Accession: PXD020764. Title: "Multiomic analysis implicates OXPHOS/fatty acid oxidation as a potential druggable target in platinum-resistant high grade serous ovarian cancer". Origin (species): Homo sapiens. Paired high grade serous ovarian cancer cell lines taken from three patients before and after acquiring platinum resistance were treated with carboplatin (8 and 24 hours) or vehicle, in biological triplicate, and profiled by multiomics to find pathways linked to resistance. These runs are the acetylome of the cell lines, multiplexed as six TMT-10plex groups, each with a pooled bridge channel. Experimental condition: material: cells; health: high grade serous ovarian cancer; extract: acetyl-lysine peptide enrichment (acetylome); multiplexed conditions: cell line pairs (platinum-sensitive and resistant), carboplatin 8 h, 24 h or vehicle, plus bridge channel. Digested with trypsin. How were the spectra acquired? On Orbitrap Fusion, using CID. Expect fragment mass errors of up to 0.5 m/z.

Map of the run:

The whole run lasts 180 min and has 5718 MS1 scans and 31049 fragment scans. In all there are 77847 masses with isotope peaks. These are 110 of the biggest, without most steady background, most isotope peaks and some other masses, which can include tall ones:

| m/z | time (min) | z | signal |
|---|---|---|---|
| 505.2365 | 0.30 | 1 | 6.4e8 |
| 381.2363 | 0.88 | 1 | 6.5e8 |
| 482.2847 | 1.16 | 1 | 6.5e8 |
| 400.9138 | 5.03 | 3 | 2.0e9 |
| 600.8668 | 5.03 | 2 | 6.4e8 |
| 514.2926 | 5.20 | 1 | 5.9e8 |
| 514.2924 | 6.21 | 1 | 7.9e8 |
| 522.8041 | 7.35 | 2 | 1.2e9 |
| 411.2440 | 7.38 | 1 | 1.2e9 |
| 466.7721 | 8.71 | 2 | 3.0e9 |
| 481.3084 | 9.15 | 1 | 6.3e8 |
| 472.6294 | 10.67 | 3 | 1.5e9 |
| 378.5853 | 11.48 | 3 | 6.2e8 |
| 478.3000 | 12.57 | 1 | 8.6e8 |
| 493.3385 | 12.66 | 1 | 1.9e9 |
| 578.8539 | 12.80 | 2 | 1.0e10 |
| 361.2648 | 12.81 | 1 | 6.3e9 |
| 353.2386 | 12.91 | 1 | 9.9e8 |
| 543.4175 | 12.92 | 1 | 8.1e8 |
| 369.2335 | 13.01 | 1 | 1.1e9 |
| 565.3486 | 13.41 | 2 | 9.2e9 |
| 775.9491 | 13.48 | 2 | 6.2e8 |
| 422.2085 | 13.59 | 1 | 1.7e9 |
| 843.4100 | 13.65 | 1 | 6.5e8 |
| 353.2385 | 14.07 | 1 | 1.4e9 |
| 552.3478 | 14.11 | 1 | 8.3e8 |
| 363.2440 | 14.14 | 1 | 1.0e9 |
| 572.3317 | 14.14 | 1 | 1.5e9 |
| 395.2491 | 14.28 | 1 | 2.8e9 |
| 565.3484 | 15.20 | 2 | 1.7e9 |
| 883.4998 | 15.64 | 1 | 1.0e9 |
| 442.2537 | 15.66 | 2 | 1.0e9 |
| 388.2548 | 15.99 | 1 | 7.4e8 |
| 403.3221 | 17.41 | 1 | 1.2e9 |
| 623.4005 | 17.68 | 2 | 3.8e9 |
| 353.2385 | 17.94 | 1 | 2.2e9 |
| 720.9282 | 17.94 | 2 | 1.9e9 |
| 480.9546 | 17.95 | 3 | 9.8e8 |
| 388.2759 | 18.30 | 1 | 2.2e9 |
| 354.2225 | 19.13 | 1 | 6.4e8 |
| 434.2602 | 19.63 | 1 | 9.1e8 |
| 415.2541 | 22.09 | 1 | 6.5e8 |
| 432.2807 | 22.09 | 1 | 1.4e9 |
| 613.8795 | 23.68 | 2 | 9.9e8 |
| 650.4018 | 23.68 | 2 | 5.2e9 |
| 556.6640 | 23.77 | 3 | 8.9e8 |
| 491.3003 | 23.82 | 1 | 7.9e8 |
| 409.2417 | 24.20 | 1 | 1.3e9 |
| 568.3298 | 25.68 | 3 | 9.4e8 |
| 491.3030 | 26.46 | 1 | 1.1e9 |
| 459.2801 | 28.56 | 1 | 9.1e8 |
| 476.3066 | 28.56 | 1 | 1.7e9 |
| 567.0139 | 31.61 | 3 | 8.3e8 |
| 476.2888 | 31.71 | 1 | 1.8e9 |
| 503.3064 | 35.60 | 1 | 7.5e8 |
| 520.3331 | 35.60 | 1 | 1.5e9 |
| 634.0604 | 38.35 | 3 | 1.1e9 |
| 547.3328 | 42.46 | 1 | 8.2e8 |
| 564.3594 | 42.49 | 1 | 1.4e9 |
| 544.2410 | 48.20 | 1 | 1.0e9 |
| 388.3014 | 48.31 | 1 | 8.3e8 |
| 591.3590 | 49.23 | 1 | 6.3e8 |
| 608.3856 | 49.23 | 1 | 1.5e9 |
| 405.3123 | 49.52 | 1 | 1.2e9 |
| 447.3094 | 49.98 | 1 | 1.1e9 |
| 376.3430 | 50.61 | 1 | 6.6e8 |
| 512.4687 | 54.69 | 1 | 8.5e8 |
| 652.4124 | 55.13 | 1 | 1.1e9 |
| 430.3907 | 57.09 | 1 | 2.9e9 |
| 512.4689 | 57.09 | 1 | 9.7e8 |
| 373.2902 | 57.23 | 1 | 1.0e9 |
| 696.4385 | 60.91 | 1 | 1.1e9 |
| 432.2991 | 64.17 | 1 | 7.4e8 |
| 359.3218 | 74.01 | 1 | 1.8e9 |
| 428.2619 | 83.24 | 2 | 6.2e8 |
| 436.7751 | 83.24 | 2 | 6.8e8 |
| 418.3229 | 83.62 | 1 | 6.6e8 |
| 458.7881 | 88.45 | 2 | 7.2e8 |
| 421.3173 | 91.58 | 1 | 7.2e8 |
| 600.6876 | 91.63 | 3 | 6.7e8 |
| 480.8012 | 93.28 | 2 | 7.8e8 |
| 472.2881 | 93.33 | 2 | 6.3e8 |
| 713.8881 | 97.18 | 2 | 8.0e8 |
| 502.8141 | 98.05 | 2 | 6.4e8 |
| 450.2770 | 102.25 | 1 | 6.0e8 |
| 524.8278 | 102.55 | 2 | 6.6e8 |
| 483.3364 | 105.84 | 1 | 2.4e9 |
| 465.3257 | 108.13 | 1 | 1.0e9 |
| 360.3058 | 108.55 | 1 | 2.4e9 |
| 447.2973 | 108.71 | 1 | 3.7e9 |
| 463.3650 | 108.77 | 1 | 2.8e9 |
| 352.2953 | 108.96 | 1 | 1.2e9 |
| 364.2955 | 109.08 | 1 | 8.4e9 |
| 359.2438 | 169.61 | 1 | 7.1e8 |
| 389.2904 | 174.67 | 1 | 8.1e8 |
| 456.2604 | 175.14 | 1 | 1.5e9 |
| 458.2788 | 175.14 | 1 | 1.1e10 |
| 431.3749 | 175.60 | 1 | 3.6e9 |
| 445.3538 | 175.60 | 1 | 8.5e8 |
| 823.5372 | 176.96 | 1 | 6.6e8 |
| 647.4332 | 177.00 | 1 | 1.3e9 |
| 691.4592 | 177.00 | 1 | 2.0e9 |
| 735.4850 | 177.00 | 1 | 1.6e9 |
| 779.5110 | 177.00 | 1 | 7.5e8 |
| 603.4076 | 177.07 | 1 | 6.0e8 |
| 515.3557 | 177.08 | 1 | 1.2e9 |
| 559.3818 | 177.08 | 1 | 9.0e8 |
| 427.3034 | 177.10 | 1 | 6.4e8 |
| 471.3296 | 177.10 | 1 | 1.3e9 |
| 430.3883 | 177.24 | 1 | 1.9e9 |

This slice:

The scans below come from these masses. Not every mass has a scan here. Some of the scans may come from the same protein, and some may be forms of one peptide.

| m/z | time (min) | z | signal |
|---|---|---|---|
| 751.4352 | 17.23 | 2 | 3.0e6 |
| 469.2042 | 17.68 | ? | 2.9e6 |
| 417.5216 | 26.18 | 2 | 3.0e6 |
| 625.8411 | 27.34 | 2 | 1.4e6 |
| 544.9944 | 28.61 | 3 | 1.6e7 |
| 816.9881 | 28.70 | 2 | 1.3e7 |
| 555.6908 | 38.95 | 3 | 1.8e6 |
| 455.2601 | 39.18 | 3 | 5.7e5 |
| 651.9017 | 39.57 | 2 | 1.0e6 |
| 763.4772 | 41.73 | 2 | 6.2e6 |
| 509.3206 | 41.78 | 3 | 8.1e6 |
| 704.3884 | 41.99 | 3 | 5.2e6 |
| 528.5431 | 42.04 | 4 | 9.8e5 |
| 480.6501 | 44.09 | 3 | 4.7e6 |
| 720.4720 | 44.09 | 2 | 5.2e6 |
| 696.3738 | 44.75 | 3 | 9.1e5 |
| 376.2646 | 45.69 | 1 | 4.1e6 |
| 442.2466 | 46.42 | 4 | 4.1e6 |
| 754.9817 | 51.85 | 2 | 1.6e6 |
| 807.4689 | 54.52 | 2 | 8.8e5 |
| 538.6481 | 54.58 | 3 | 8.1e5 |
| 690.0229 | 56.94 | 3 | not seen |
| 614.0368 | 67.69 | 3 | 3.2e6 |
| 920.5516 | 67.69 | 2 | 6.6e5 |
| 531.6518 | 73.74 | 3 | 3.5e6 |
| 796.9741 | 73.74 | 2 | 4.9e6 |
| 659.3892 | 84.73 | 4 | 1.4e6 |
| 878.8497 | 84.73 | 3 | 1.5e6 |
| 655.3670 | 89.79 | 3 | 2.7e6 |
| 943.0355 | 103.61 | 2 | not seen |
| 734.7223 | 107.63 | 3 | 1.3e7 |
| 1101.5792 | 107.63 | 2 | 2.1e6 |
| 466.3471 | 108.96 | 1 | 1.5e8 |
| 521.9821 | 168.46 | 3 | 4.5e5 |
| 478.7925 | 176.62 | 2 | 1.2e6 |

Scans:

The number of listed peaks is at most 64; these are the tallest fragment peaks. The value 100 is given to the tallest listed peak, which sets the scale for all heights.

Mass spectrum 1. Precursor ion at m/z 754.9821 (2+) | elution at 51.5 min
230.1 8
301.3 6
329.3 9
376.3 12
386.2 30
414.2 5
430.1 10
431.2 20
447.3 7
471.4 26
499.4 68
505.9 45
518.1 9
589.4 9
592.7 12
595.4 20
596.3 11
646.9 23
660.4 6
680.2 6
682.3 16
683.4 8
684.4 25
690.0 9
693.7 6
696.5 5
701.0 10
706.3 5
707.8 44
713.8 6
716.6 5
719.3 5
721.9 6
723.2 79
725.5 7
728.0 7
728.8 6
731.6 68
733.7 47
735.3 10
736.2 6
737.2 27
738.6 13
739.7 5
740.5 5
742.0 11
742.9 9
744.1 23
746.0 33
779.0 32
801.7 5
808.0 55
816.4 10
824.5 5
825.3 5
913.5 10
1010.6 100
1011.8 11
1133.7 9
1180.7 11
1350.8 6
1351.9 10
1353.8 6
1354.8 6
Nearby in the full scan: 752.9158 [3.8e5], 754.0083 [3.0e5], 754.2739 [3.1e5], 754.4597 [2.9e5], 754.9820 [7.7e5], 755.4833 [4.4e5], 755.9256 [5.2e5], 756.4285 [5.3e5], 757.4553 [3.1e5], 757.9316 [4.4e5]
Hits:
1) [TMT6plex]-VGLPPGK[Acetyl]AAAK[TMT6plex] (confidence 99%)
Assignments: a(1) at 301.3; b(1) at 329.3; y(1) at 376.3; b(2) at 386.2; y(2) at 447.3; a(3) at 471.4; b(3) at 499.4; y(8)^2 at 505.9; y(4) at 589.4; p-H2O^2 at 746.0; y(6) at 816.4; y(7) at 913.5; y(8) at 1010.6; y(8) M+1 at 1011.8; b(10) at 1133.7; y(10) at 1180.7

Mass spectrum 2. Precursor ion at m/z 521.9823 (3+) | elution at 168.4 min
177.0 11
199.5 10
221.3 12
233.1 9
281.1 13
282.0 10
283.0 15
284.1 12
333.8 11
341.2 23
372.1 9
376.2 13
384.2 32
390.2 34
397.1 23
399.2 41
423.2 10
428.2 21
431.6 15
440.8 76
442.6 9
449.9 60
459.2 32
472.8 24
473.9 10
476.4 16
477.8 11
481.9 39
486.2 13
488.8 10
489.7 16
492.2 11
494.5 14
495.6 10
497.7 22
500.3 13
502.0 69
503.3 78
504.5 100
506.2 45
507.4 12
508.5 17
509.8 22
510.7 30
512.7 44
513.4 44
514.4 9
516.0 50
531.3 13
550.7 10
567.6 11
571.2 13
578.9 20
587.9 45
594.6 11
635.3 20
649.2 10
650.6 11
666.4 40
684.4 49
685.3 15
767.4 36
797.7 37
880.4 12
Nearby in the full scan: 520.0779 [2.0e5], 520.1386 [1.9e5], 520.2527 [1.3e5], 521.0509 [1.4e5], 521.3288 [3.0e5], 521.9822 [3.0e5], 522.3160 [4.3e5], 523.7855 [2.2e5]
Hits:
1) [TMT6plex]-LDLLITYLNTR (confidence 99%)
Assignments: y(5)^2 at 333.8; y(6)^2 at 384.2; y(3) at 390.2; b(5)^2 at 399.2; y(7)^2 at 440.8; b(6)^2 at 449.9; y(4) at 503.3; p-H2O^3 at 516.0; b(7)^2 at 531.3; b(8)-H2O^2 at 578.9; b(8)^2 at 587.9; y(5) or b(4)-H2O at 666.4; b(4) at 684.4; b(4) M+1 at 685.3; y(6) at 767.4; y(7) at 880.4

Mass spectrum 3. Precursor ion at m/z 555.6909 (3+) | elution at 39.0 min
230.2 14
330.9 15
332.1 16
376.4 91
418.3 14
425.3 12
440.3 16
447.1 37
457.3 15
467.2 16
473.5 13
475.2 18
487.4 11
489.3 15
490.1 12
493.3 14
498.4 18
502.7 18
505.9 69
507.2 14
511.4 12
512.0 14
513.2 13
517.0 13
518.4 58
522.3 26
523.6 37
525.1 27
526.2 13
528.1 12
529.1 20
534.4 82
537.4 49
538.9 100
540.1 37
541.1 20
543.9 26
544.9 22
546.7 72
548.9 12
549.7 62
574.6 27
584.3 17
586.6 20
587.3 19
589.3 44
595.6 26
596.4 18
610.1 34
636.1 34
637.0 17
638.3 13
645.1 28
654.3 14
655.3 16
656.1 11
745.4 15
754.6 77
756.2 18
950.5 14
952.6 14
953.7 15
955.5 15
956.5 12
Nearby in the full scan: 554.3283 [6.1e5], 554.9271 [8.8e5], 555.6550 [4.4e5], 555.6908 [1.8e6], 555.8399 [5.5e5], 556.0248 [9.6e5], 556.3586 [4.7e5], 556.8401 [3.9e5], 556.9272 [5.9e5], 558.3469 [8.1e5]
Compared with scan 1, this peptide measures about 156.10 Da heavier. Recurring here: that scan's y(1), y(2), y(4) and y(8)^2.
Hits:
1) [TMT6plex]-RVGLPPGK[Acetyl]AAAK[TMT6plex] (confidence 99%)
Assignments: y(1) at 376.4; b(6)^2 at 425.3; y(2) at 447.1; y(7)^2 or a(2) at 457.3; b(2)-H2O at 467.2; y(8)^2 at 505.9; y(3) at 518.4; b(8)^2 at 538.9; p-H2O^3 at 549.7; b(9)^2 at 574.6; y(4) at 589.3; b(10)^2 at 610.1

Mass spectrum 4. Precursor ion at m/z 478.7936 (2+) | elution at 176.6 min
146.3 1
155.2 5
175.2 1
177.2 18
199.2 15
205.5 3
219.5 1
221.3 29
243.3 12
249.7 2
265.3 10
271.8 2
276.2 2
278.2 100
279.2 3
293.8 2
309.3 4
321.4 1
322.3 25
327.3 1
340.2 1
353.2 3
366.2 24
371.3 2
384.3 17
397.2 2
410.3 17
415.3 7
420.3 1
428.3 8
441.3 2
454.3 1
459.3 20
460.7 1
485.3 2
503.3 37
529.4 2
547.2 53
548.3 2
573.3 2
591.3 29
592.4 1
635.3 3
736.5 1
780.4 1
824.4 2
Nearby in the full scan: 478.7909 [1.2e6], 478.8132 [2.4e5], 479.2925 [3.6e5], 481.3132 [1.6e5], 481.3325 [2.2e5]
Hits: unknown

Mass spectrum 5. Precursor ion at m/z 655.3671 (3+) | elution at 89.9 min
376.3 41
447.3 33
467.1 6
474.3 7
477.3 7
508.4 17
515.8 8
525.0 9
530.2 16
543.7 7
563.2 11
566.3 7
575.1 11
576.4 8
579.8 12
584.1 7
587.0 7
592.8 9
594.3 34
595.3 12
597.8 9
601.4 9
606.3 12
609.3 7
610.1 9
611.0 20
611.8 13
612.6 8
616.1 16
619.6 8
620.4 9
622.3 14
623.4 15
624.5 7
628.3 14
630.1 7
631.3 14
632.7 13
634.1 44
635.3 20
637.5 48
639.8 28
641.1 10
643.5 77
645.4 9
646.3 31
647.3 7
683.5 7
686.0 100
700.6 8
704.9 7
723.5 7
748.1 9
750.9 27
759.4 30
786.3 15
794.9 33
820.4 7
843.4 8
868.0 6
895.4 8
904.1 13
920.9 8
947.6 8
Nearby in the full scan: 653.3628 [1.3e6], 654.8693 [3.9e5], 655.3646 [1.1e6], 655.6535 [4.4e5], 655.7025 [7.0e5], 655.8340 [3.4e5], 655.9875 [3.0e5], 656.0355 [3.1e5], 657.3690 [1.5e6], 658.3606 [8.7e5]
Hits:
1) [TMT6plex]-DNQLSEVANK[Acetyl]FAK[TMT6plex] (confidence 99%)
Assignments: y(1) at 376.3; y(2) at 447.3; b(7)^2 at 508.4; y(7)^2 at 525.0; y(3)-H2O at 576.4; y(3) at 594.3; y(3) M+1 at 595.3; b(10)^2 at 686.0; b(11)^2 at 759.4; b(12)^2 at 794.9

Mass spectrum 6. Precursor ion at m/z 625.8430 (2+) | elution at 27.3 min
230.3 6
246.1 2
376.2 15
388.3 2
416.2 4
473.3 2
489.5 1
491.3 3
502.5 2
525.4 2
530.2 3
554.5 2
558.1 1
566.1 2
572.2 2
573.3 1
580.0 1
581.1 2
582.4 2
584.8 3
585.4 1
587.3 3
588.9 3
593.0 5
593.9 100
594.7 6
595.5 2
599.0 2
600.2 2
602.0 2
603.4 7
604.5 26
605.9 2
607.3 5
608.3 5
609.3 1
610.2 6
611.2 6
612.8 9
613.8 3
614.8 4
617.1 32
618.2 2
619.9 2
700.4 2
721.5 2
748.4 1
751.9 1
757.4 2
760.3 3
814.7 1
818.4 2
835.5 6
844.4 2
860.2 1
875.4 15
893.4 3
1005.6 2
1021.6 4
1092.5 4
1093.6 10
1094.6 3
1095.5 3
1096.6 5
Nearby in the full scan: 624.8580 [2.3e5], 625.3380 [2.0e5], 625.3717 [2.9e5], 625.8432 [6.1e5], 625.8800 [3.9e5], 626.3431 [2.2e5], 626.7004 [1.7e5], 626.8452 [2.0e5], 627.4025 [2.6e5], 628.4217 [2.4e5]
Hits: no reliable match

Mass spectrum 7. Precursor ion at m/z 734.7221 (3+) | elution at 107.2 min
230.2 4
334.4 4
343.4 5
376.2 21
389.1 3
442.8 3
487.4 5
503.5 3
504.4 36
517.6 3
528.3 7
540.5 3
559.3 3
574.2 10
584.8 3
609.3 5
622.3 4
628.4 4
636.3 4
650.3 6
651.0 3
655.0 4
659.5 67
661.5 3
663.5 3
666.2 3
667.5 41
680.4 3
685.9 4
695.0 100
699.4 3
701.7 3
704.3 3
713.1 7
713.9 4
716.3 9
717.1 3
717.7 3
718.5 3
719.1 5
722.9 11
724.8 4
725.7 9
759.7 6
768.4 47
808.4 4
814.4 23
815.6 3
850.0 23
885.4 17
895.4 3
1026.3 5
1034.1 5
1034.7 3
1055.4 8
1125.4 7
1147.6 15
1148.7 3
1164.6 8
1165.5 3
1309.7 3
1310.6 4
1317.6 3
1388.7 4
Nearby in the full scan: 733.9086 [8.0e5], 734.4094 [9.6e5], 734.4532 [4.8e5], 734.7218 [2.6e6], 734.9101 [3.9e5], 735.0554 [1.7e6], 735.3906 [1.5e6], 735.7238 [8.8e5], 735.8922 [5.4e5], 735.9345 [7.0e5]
Hits:
1) [TMT6plex]-SEIDMNDIK[Acetyl]AFYQK[TMT6plex] (confidence 99%)
Assignments: y(1) at 376.2; y(2) at 504.4; y(6)^2 at 528.3; b(3) at 559.3; b(8)^2 at 574.2; y(7)^2 at 584.8; b(9)^2 at 659.5; y(3) at 667.5; b(10)^2 at 695.0; y(9)^2 at 699.4; b(11)^2 at 768.4; y(4) at 814.4; b(12)^2 at 850.0; y(5) at 885.4; y(6) at 1055.4; b(8) at 1147.6; b(8) M+1 at 1148.7; b(9) at 1317.6; b(10) at 1388.7

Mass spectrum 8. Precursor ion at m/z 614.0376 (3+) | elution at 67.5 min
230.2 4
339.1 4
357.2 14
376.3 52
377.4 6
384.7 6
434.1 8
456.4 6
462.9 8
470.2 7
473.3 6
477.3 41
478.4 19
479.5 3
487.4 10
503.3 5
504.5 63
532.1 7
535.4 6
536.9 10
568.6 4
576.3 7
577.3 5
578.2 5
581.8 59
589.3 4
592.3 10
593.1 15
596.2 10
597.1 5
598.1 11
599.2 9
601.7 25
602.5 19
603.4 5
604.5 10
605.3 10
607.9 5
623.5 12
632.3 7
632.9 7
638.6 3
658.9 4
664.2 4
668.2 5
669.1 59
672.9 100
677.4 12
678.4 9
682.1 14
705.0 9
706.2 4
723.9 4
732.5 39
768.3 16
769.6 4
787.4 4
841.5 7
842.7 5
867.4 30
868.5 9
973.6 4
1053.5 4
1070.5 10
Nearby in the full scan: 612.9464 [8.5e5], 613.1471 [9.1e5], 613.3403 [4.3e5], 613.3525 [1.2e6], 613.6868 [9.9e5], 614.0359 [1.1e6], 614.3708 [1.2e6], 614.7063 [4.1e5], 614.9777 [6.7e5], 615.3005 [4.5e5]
Hits:
1) [TMT6plex]-ENPVVVGEK[Acetyl]IQK[TMT6plex] (confidence 99%)
Assignments: y(1) at 376.3; y(1) M+1 at 377.4; b(6)^2 at 434.1; b(7)^2 at 462.9; b(2) at 473.3; y(6)^2 at 487.4; y(2) at 504.5; y(7)^2 at 536.9; b(10)^2 at 669.1; b(11)^2 or y(11)-H2O^2 at 732.5; b(5) at 768.3; y(4) at 787.4; b(6) at 867.4; b(6) M+1 at 868.5; y(6) at 973.6; b(8) at 1053.5

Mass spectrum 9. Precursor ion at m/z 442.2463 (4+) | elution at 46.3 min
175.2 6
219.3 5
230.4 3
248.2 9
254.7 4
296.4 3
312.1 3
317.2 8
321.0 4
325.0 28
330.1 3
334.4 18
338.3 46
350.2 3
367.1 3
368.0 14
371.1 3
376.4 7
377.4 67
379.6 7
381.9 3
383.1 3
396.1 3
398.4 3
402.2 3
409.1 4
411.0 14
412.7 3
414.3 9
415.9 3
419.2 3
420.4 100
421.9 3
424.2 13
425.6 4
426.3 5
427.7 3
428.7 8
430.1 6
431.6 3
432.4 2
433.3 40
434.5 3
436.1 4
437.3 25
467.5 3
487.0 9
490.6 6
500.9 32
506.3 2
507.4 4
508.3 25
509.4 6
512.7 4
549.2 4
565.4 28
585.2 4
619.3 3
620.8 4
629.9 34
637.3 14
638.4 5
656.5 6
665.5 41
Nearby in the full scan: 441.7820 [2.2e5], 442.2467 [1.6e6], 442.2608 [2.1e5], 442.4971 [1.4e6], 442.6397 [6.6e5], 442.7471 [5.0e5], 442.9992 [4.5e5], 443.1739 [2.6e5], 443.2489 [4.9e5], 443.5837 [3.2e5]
Hits: no reliable match

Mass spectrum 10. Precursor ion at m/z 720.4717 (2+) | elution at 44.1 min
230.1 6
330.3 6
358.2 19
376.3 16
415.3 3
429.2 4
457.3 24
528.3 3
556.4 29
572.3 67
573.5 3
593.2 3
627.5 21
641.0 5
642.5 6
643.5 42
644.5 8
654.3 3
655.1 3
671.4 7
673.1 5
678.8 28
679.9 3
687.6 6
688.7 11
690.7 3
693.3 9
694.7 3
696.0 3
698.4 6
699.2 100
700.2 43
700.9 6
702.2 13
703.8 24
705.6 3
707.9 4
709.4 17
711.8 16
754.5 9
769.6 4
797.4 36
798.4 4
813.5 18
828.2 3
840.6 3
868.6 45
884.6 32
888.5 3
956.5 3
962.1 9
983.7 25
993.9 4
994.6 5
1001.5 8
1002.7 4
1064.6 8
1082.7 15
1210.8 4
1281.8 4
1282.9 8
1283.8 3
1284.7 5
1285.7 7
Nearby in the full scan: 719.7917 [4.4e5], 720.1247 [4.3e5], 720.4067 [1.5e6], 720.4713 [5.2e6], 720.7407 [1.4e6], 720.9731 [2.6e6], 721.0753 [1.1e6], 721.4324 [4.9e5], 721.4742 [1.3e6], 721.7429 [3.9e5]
Hits:
1) [TMT6plex]-QVVAK[Acetyl]APVK[TMT6plex] (confidence 99%)
Assignments: a(1) at 330.3; b(1) at 358.2; y(1) at 376.3; a(2) at 429.2; b(2) at 457.3; a(3) at 528.3; b(3) at 556.4; y(3) at 572.3; b(4) at 627.5; y(4) at 643.5; y(4) M+1 at 644.5; p-H2O^2 at 711.8; a(5) at 769.6; b(5) at 797.4; b(5) M+1 at 798.4; y(5) at 813.5; a(6) at 840.6; b(6) at 868.6; y(6) at 884.6; y(7) at 983.7; b(8) at 1064.6; y(8) at 1082.7

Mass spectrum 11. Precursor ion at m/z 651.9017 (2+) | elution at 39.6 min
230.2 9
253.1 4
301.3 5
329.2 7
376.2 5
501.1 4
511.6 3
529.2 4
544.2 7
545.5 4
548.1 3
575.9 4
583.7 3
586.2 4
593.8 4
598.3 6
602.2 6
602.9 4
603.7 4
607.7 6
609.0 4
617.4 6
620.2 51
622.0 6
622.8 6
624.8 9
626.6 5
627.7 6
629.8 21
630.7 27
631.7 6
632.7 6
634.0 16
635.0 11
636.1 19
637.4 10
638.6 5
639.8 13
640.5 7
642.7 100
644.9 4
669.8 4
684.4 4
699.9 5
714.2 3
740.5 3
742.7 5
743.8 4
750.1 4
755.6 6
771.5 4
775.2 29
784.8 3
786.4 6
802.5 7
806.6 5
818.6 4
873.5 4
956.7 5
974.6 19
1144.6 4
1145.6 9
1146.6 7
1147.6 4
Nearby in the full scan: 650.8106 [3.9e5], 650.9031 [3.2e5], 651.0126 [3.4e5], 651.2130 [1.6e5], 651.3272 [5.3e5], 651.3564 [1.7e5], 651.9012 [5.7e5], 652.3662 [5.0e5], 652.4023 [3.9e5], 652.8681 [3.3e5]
Hits:
1) [TMT6plex]-VTATALK[Acetyl]TAR (confidence 99%)
Assignments: a(1) at 301.3; p-H2O^2 at 642.7; y(6)-NH3 at 684.4; b(6) at 786.4; y(7) at 802.5; y(8) at 873.5; y(9) at 974.6

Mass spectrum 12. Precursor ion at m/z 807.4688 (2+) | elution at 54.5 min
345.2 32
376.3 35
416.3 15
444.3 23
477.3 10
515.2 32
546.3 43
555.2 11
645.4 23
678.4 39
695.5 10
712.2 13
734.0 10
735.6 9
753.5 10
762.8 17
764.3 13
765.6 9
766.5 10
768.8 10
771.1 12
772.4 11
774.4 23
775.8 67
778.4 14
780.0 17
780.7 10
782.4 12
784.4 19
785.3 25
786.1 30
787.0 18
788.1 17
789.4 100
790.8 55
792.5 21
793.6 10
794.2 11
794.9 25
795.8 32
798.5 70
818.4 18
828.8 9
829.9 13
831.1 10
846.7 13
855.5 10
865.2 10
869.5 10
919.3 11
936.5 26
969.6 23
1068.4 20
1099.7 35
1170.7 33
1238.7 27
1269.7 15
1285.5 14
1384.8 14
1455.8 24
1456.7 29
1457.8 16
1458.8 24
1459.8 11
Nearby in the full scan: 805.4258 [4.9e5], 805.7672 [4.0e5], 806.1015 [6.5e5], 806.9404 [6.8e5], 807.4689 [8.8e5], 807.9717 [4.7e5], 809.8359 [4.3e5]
Hits:
1) [TMT6plex]-DVAYQYVK[Acetyl]K[TMT6plex] (confidence 99%)
Assignments: b(1) at 345.2; y(1) at 376.3; a(2) at 416.3; b(2) at 444.3; b(3) at 515.2; y(2) at 546.3; y(3) at 645.4; b(4) at 678.4; a(5) at 778.4; b(5)-NH3 at 789.4; p-H2O^2 at 798.5; y(5) at 936.5; b(6) at 969.6; b(7) at 1068.4; y(6) at 1099.7; y(7) at 1170.7; b(8) at 1238.7; y(8) at 1269.7

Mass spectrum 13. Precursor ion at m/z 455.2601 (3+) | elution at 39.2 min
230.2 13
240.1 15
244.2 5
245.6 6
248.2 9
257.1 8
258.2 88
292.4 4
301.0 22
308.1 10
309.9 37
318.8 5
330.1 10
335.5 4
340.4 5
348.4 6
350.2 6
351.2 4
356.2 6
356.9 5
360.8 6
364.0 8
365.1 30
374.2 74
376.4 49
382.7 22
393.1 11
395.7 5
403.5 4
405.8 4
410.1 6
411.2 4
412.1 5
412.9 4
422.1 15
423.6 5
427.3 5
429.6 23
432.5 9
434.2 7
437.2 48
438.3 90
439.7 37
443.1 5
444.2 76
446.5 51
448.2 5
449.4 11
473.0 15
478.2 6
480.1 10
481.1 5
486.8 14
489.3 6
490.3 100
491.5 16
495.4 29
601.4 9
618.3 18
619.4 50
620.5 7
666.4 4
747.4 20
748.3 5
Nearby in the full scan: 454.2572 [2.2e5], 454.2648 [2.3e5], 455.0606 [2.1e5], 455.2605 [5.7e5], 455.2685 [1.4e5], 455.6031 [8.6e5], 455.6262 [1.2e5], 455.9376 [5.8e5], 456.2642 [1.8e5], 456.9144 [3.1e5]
Hits:
1) [TMT6plex]-MEQEQIK[TMT6plex] (confidence 65%)
Assignments: b(4)^2 or y(4)^2 at 374.2; y(1) at 376.4; p-H2O^3 at 449.4; y(2) at 489.3; b(2) at 490.3; b(2) M+1 at 491.5; b(3)-NH3 at 601.4; b(3) at 618.3; b(4) at 747.4; b(4) M+1 at 748.3

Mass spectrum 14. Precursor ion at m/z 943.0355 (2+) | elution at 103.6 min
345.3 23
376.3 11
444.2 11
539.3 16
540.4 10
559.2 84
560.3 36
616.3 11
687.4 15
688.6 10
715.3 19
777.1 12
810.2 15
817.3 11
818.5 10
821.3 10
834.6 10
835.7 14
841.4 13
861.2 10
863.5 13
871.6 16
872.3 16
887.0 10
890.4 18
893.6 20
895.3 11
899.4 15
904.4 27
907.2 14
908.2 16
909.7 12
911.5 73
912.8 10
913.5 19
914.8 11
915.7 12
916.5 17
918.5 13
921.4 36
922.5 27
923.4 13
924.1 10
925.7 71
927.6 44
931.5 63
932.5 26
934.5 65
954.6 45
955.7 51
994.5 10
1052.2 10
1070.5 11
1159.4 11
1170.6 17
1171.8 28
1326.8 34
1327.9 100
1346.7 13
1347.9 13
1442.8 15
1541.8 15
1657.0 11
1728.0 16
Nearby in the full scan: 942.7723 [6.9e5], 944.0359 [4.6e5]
Hits:
1) [TMT6plex]-DVDGVTDINLGK[Acetyl]LVR (confidence 99%)
Assignments: b(1) at 345.3; b(2) at 444.2; y(4)-H2O at 539.3; b(3) at 559.2; b(3) M+1 at 560.3; b(4) at 616.3; a(5) at 687.4; b(5) at 715.3; y(7) at 841.4; b(7)-H2O at 913.5; b(7) at 931.5; b(7) M+1 at 932.5; p-H2O^2 at 934.5; y(8) at 954.6; y(10) at 1170.6; y(12) at 1326.8

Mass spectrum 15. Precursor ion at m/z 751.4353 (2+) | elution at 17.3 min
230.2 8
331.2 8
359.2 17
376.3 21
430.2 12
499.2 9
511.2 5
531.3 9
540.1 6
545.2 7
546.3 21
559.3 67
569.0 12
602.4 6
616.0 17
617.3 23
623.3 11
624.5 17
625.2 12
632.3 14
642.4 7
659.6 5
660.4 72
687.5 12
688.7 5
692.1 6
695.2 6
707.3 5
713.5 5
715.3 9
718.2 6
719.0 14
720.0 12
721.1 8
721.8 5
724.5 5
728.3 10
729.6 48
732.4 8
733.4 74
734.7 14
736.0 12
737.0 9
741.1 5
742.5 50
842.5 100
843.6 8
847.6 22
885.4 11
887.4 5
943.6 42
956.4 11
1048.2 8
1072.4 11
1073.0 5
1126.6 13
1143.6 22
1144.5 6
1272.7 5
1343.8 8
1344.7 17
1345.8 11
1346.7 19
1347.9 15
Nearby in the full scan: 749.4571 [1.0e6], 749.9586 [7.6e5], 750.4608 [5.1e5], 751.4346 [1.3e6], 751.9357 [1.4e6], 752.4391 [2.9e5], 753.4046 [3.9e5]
Hits:
1) [TMT6plex]-EAETPQAK[Acetyl]K[TMT6plex] (confidence 99%)
Assignments: a(1) at 331.2; b(1) at 359.2; y(1) at 376.3; b(2) at 430.2; a(3) at 531.3; y(2) at 546.3; b(3) at 559.3; y(3) at 617.3; a(4) at 632.3; b(4)-H2O at 642.4; b(4) at 660.4; p-H2O^2 at 742.5; y(5) at 842.5; y(5) M+1 at 843.6; b(6) at 885.4; y(6) at 943.6; b(7) at 956.4; b(8) at 1126.6; y(8) at 1143.6; y(8) M+1 at 1144.5

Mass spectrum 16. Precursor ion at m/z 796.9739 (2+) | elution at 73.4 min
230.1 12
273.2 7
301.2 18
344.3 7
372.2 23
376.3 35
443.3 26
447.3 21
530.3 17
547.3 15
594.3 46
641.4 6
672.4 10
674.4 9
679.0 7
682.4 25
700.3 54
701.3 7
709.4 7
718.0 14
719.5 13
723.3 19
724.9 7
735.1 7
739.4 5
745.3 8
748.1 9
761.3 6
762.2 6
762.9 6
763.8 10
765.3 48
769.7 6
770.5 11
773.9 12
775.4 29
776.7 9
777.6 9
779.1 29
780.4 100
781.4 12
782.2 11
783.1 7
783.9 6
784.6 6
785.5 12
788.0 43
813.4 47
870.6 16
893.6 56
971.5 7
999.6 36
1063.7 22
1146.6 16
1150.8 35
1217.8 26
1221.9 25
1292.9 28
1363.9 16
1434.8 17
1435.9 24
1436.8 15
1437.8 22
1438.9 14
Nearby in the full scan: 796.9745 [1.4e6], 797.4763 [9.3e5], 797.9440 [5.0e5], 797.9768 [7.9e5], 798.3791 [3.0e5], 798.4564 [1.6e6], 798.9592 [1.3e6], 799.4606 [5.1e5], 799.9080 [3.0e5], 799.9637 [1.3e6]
Hits:
1) [TMT6plex]-AAASK[Acetyl]LGEFAK[TMT6plex] (confidence 99%)
Assignments: a(1) at 273.2; b(1) at 301.2; a(2) at 344.3; b(2) at 372.2; y(1) at 376.3; b(3) at 443.3; y(2) at 447.3; b(4) at 530.3; y(3) at 594.3; a(5) at 672.4; b(5)-H2O at 682.4; b(5) at 700.3; b(5) M+1 at 701.3; y(4) at 723.3; y(5) at 780.4; y(5) M+1 at 781.4; a(6) at 785.5; p-H2O^2 at 788.0; b(6) at 813.4; b(7) at 870.6; y(6) at 893.6; a(8) at 971.5; b(8) at 999.6; y(7) at 1063.7; b(9) at 1146.6; y(8) at 1150.8; y(10) at 1292.9

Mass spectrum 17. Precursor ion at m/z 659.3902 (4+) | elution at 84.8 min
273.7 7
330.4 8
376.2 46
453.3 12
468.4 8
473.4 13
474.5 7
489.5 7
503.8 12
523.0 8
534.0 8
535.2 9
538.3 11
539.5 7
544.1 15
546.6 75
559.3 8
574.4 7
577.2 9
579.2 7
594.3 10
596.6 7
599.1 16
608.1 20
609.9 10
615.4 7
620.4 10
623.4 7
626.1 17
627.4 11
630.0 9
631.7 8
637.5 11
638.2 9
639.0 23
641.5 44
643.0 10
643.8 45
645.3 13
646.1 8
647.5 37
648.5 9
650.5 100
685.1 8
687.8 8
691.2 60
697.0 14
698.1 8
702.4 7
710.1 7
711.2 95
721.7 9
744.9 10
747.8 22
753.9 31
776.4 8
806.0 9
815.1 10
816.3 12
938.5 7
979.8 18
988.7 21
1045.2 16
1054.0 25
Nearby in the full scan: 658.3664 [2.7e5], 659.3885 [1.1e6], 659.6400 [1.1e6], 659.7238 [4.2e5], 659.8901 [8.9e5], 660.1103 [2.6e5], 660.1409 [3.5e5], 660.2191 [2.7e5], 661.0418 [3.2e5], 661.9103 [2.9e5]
Hits:
1) [TMT6plex]-AAYLQETGK[TMT6plex]PLDETLK[Acetyl]K[TMT6plex] (confidence 99%)
Assignments: y(2)^2 at 273.7; y(3)^2 at 330.4; y(1) at 376.2; b(3) at 535.2; y(2) at 546.6; y(8)^2 at 608.1; a(4) or y(12)^3 at 620.4; y(3)-H2O at 641.5; b(9)^2 at 711.2; b(16)^3 at 753.9; b(5) at 776.4; y(10)^2 at 815.1; b(11)^2 at 816.3; b(14)-H2O^2 at 979.8; b(14)^2 at 988.7; b(15)^2 at 1045.2

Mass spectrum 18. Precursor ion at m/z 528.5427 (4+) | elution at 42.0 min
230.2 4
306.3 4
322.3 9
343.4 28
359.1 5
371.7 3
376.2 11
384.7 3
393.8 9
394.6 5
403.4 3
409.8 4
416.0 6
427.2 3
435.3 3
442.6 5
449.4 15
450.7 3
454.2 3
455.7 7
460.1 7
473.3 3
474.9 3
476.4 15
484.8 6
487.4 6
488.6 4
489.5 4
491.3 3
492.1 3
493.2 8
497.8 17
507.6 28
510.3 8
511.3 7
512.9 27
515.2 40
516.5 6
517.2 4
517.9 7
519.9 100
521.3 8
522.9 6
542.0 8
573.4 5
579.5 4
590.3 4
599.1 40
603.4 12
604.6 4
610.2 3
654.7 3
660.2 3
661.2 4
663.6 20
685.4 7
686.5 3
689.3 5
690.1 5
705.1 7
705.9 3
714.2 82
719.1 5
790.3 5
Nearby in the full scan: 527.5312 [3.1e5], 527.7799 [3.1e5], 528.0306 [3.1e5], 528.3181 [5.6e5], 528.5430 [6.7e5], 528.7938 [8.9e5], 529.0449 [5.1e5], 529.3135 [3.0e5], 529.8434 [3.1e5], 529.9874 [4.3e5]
Hits:
1) [TMT6plex]-EGVK[Acetyl]TENNDHINLK[TMT6plex] (confidence 99%)
Assignments: b(4)^2 at 343.4; y(1) at 376.2; b(5)^2 or y(8)-H2O^3 at 393.8; y(10)^3 at 476.4; b(7)^2 or b(3) at 515.2; y(7)^2 at 542.0; y(8)^2 at 599.1; y(3) at 603.4; y(9)^2 at 663.6; b(4) at 685.4; b(4) M+1 at 686.5; y(10)^2 at 714.2

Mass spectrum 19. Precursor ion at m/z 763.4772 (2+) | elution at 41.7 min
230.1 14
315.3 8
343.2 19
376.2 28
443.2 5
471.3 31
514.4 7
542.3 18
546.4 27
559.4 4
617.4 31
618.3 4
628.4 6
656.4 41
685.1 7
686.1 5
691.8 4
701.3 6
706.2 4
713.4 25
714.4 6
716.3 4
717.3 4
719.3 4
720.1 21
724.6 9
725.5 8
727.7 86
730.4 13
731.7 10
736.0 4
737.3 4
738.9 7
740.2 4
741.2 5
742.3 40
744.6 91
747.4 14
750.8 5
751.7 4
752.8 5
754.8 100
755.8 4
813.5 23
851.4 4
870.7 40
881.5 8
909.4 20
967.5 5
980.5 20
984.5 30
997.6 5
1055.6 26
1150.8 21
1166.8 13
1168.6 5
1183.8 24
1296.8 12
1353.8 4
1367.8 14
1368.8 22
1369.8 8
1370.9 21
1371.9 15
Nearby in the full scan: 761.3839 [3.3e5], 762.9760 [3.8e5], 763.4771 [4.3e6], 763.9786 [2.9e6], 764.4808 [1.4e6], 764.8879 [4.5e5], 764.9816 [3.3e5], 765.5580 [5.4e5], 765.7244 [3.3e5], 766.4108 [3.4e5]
Hits:
1) [TMT6plex]-LQANGPVAK[Acetyl]K[TMT6plex] (confidence 99%)
Assignments: a(1) at 315.3; b(1) at 343.2; y(1) at 376.2; a(2) at 443.2; b(2) at 471.3; a(3) at 514.4; b(3) at 542.3; y(2) at 546.4; y(3) at 617.4; y(3) M+1 at 618.3; a(4) at 628.4; b(4) at 656.4; b(5) at 713.4; b(5) M+1 at 714.4; p-H2O^2 at 754.8; y(5) at 813.5; y(6) at 870.7; b(7) at 909.4; y(7)-NH3 at 967.5; b(8) at 980.5; y(7) at 984.5; y(8) at 1055.6; b(9) at 1150.8; y(9) at 1183.8

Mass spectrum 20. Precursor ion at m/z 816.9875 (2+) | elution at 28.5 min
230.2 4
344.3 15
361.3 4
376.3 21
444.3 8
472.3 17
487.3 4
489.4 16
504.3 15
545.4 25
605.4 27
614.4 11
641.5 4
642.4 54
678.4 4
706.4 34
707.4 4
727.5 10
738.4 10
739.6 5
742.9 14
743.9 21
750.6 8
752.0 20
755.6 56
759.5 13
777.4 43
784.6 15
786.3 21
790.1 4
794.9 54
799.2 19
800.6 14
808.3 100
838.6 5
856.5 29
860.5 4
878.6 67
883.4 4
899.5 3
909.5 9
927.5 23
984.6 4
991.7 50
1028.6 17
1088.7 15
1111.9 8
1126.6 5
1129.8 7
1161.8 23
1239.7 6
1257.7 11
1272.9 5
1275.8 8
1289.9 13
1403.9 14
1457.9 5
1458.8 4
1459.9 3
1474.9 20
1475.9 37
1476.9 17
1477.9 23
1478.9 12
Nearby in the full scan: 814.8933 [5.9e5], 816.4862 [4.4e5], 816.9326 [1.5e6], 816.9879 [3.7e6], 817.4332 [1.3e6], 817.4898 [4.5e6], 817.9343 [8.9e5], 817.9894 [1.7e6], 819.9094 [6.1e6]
Hits:
1) [TMT6plex]-NQK[Acetyl]LTATTQK[TMT6plex] (confidence 99%)
Assignments: b(1) at 344.3; y(1) at 376.3; a(2) at 444.3; b(2) at 472.3; y(2) at 504.3; y(3) at 605.4; a(3) at 614.4; b(3) at 642.4; y(4) at 706.4; y(4) M+1 at 707.4; a(4) at 727.5; b(4)-NH3 at 738.4; b(4) at 755.6; y(5)-H2O at 759.5; y(5) at 777.4; p-H2O^2 at 808.3; b(5)-H2O at 838.6; b(5) at 856.5; y(6)-H2O at 860.5; y(6) at 878.6; a(6) at 899.5; b(6)-H2O at 909.5; b(6) at 927.5; y(7) at 991.7; b(7) at 1028.6; b(8) at 1129.8; y(8) at 1161.8; b(9)-H2O at 1239.7; b(9) at 1257.7; y(9) at 1289.9

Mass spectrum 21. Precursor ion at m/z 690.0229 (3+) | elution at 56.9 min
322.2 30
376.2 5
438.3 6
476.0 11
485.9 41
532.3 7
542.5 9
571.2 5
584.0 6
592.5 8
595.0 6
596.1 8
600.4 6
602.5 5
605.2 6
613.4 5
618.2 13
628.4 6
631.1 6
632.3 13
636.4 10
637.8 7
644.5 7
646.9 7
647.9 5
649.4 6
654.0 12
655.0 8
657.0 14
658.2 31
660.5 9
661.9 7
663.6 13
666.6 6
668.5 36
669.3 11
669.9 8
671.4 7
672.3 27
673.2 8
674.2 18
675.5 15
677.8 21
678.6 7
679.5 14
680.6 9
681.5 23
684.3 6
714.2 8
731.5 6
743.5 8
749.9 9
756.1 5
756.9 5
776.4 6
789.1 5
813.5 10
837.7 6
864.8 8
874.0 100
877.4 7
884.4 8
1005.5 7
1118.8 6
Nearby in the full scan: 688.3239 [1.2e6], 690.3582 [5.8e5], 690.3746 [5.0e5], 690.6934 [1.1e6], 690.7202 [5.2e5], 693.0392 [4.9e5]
Hits:
1) [TMT6plex]-RDLAK[Acetyl]DITSDTSGDFR (confidence 80%)
Assignments: y(2) at 322.2; b(6)^2 or y(13)^3 at 485.9; b(7)^2 at 542.5; b(15)^3 at 632.3; b(9)^2 at 636.4; b(4)-NH3 at 668.5; b(4)-NH3 M+1 at 669.3; b(14)^2 at 874.0; y(8) at 884.4

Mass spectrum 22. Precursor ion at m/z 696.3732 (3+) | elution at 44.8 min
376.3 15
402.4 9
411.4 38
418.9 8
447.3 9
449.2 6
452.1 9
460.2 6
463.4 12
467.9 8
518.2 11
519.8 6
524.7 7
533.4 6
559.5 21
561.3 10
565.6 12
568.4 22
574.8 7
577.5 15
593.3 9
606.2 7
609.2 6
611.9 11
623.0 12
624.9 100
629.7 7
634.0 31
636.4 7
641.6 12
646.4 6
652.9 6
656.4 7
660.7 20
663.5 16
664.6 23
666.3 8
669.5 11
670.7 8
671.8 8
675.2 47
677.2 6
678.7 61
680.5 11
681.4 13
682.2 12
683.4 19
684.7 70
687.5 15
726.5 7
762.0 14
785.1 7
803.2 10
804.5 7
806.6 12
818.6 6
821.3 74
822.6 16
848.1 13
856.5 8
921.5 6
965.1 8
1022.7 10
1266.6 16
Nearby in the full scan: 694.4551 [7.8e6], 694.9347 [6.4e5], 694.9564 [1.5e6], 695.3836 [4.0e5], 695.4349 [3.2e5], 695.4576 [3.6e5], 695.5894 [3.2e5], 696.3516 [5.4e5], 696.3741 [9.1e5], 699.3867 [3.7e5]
Hits:
1) [TMT6plex]-ILHENTQTDK[Acetyl]ALYNR (confidence 99%)
Assignments: b(5)^2 at 418.9; y(3) at 452.1; b(7)^2 at 533.4; b(8)-H2O^2 at 574.8; b(3) at 593.3; y(5) at 636.4; b(9)^2 at 641.6; y(11)^2 at 683.4; b(10)^2 at 726.5; b(11)^2 at 762.0; y(6) at 806.6; y(7) at 921.5

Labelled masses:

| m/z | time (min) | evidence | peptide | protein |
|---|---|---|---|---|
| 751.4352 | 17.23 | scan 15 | [TMT6plex]-EAETPQAK[Acetyl]K[TMT6plex] | NOLC1 |
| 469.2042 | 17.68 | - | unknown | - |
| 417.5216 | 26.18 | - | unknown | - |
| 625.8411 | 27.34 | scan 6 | unknown | - |
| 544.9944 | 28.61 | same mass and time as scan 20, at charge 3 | [TMT6plex]-NQK[Acetyl]LTATTQK[TMT6plex] | TPR |
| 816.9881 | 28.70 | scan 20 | [TMT6plex]-NQK[Acetyl]LTATTQK[TMT6plex] | TPR |
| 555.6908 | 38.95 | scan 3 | [TMT6plex]-RVGLPPGK[Acetyl]AAAK[TMT6plex] | NOLC1 |
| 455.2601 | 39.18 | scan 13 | [TMT6plex]-MEQEQIK[TMT6plex] (uncertain) | - |
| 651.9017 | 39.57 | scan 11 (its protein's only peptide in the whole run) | [TMT6plex]-VTATALK[Acetyl]TAR | TSR2 (rests on one peptide) |
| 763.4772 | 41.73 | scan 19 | [TMT6plex]-LQANGPVAK[Acetyl]K[TMT6plex] | NOLC1 |
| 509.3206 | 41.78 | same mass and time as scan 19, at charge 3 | [TMT6plex]-LQANGPVAK[Acetyl]K[TMT6plex] | NOLC1 |
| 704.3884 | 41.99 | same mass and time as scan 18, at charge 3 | [TMT6plex]-EGVK[Acetyl]TENNDHINLK[TMT6plex] | SUMO2 |
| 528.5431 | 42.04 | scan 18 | [TMT6plex]-EGVK[Acetyl]TENNDHINLK[TMT6plex] | SUMO2 |
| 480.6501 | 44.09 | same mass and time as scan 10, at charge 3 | [TMT6plex]-QVVAK[Acetyl]APVK[TMT6plex] | NOLC1 |
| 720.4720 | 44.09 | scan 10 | [TMT6plex]-QVVAK[Acetyl]APVK[TMT6plex] | NOLC1 |
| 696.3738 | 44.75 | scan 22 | [TMT6plex]-ILHENTQTDK[Acetyl]ALYNR | MTHFD1L |
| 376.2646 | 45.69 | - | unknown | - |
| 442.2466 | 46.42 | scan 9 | unknown | - |
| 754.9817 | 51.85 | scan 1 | [TMT6plex]-VGLPPGK[Acetyl]AAAK[TMT6plex] | NOLC1 |
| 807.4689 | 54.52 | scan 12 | [TMT6plex]-DVAYQYVK[Acetyl]K[TMT6plex] | SSBP1 |
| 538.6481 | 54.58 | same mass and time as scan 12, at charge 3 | [TMT6plex]-DVAYQYVK[Acetyl]K[TMT6plex] | SSBP1 |
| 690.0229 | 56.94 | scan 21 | [TMT6plex]-RDLAK[Acetyl]DITSDTSGDFR (uncertain) | ANXA1, if the peptide is right |
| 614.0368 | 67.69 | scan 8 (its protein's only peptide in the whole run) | [TMT6plex]-ENPVVVGEK[Acetyl]IQK[TMT6plex] | ZFAND6 (rests on one peptide) |
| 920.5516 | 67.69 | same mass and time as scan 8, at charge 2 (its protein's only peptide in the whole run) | [TMT6plex]-ENPVVVGEK[Acetyl]IQK[TMT6plex] | ZFAND6 (rests on one peptide) |
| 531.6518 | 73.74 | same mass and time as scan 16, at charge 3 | [TMT6plex]-AAASK[Acetyl]LGEFAK[TMT6plex] | PPP2R1A (or a close relative) |
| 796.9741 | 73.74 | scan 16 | [TMT6plex]-AAASK[Acetyl]LGEFAK[TMT6plex] | PPP2R1A (or a close relative) |
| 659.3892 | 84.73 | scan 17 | [TMT6plex]-AAYLQETGK[TMT6plex]PLDETLK[Acetyl]K[TMT6plex] | ANXA1 |
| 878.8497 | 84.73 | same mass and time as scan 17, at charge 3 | [TMT6plex]-AAYLQETGK[TMT6plex]PLDETLK[Acetyl]K[TMT6plex] | ANXA1 |
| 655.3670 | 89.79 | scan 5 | [TMT6plex]-DNQLSEVANK[Acetyl]FAK[TMT6plex] | NOLC1 |
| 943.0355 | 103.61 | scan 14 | [TMT6plex]-DVDGVTDINLGK[Acetyl]LVR | MTHFD1L |
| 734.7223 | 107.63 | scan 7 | [TMT6plex]-SEIDMNDIK[Acetyl]AFYQK[TMT6plex] | ANXA1 |
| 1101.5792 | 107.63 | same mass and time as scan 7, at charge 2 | [TMT6plex]-SEIDMNDIK[Acetyl]AFYQK[TMT6plex] | ANXA1 |
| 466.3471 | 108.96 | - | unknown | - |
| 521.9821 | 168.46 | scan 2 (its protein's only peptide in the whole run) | [TMT6plex]-LDLLITYLNTR | CASP8 (rests on one peptide) |
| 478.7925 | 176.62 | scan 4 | unknown | - |

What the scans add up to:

- Scans 1, 3, 5, 10, 15 and 19: 6 peptides of Nucleolar and coiled-body phosphoprotein 1 (NOLC1, Q14978). These scans cover residues 24-36, 68-77, 111-122, 247-255 and 594-602 of its 699 residues.
- Scans 7 and 17: 2 peptides of Annexin A1 (ANXA1, P04083). These scans cover residues 82-98 and 304-317 of its 346 residues. Scan 21 may belong here too.
- Scans 14 and 22: 2 peptides of Monofunctional C1-tetrahydrofolate synthase, mitochondrial (MTHFD1L, Q6UB35). These scans cover residues 178-192 and 507-521 of its 978 residues.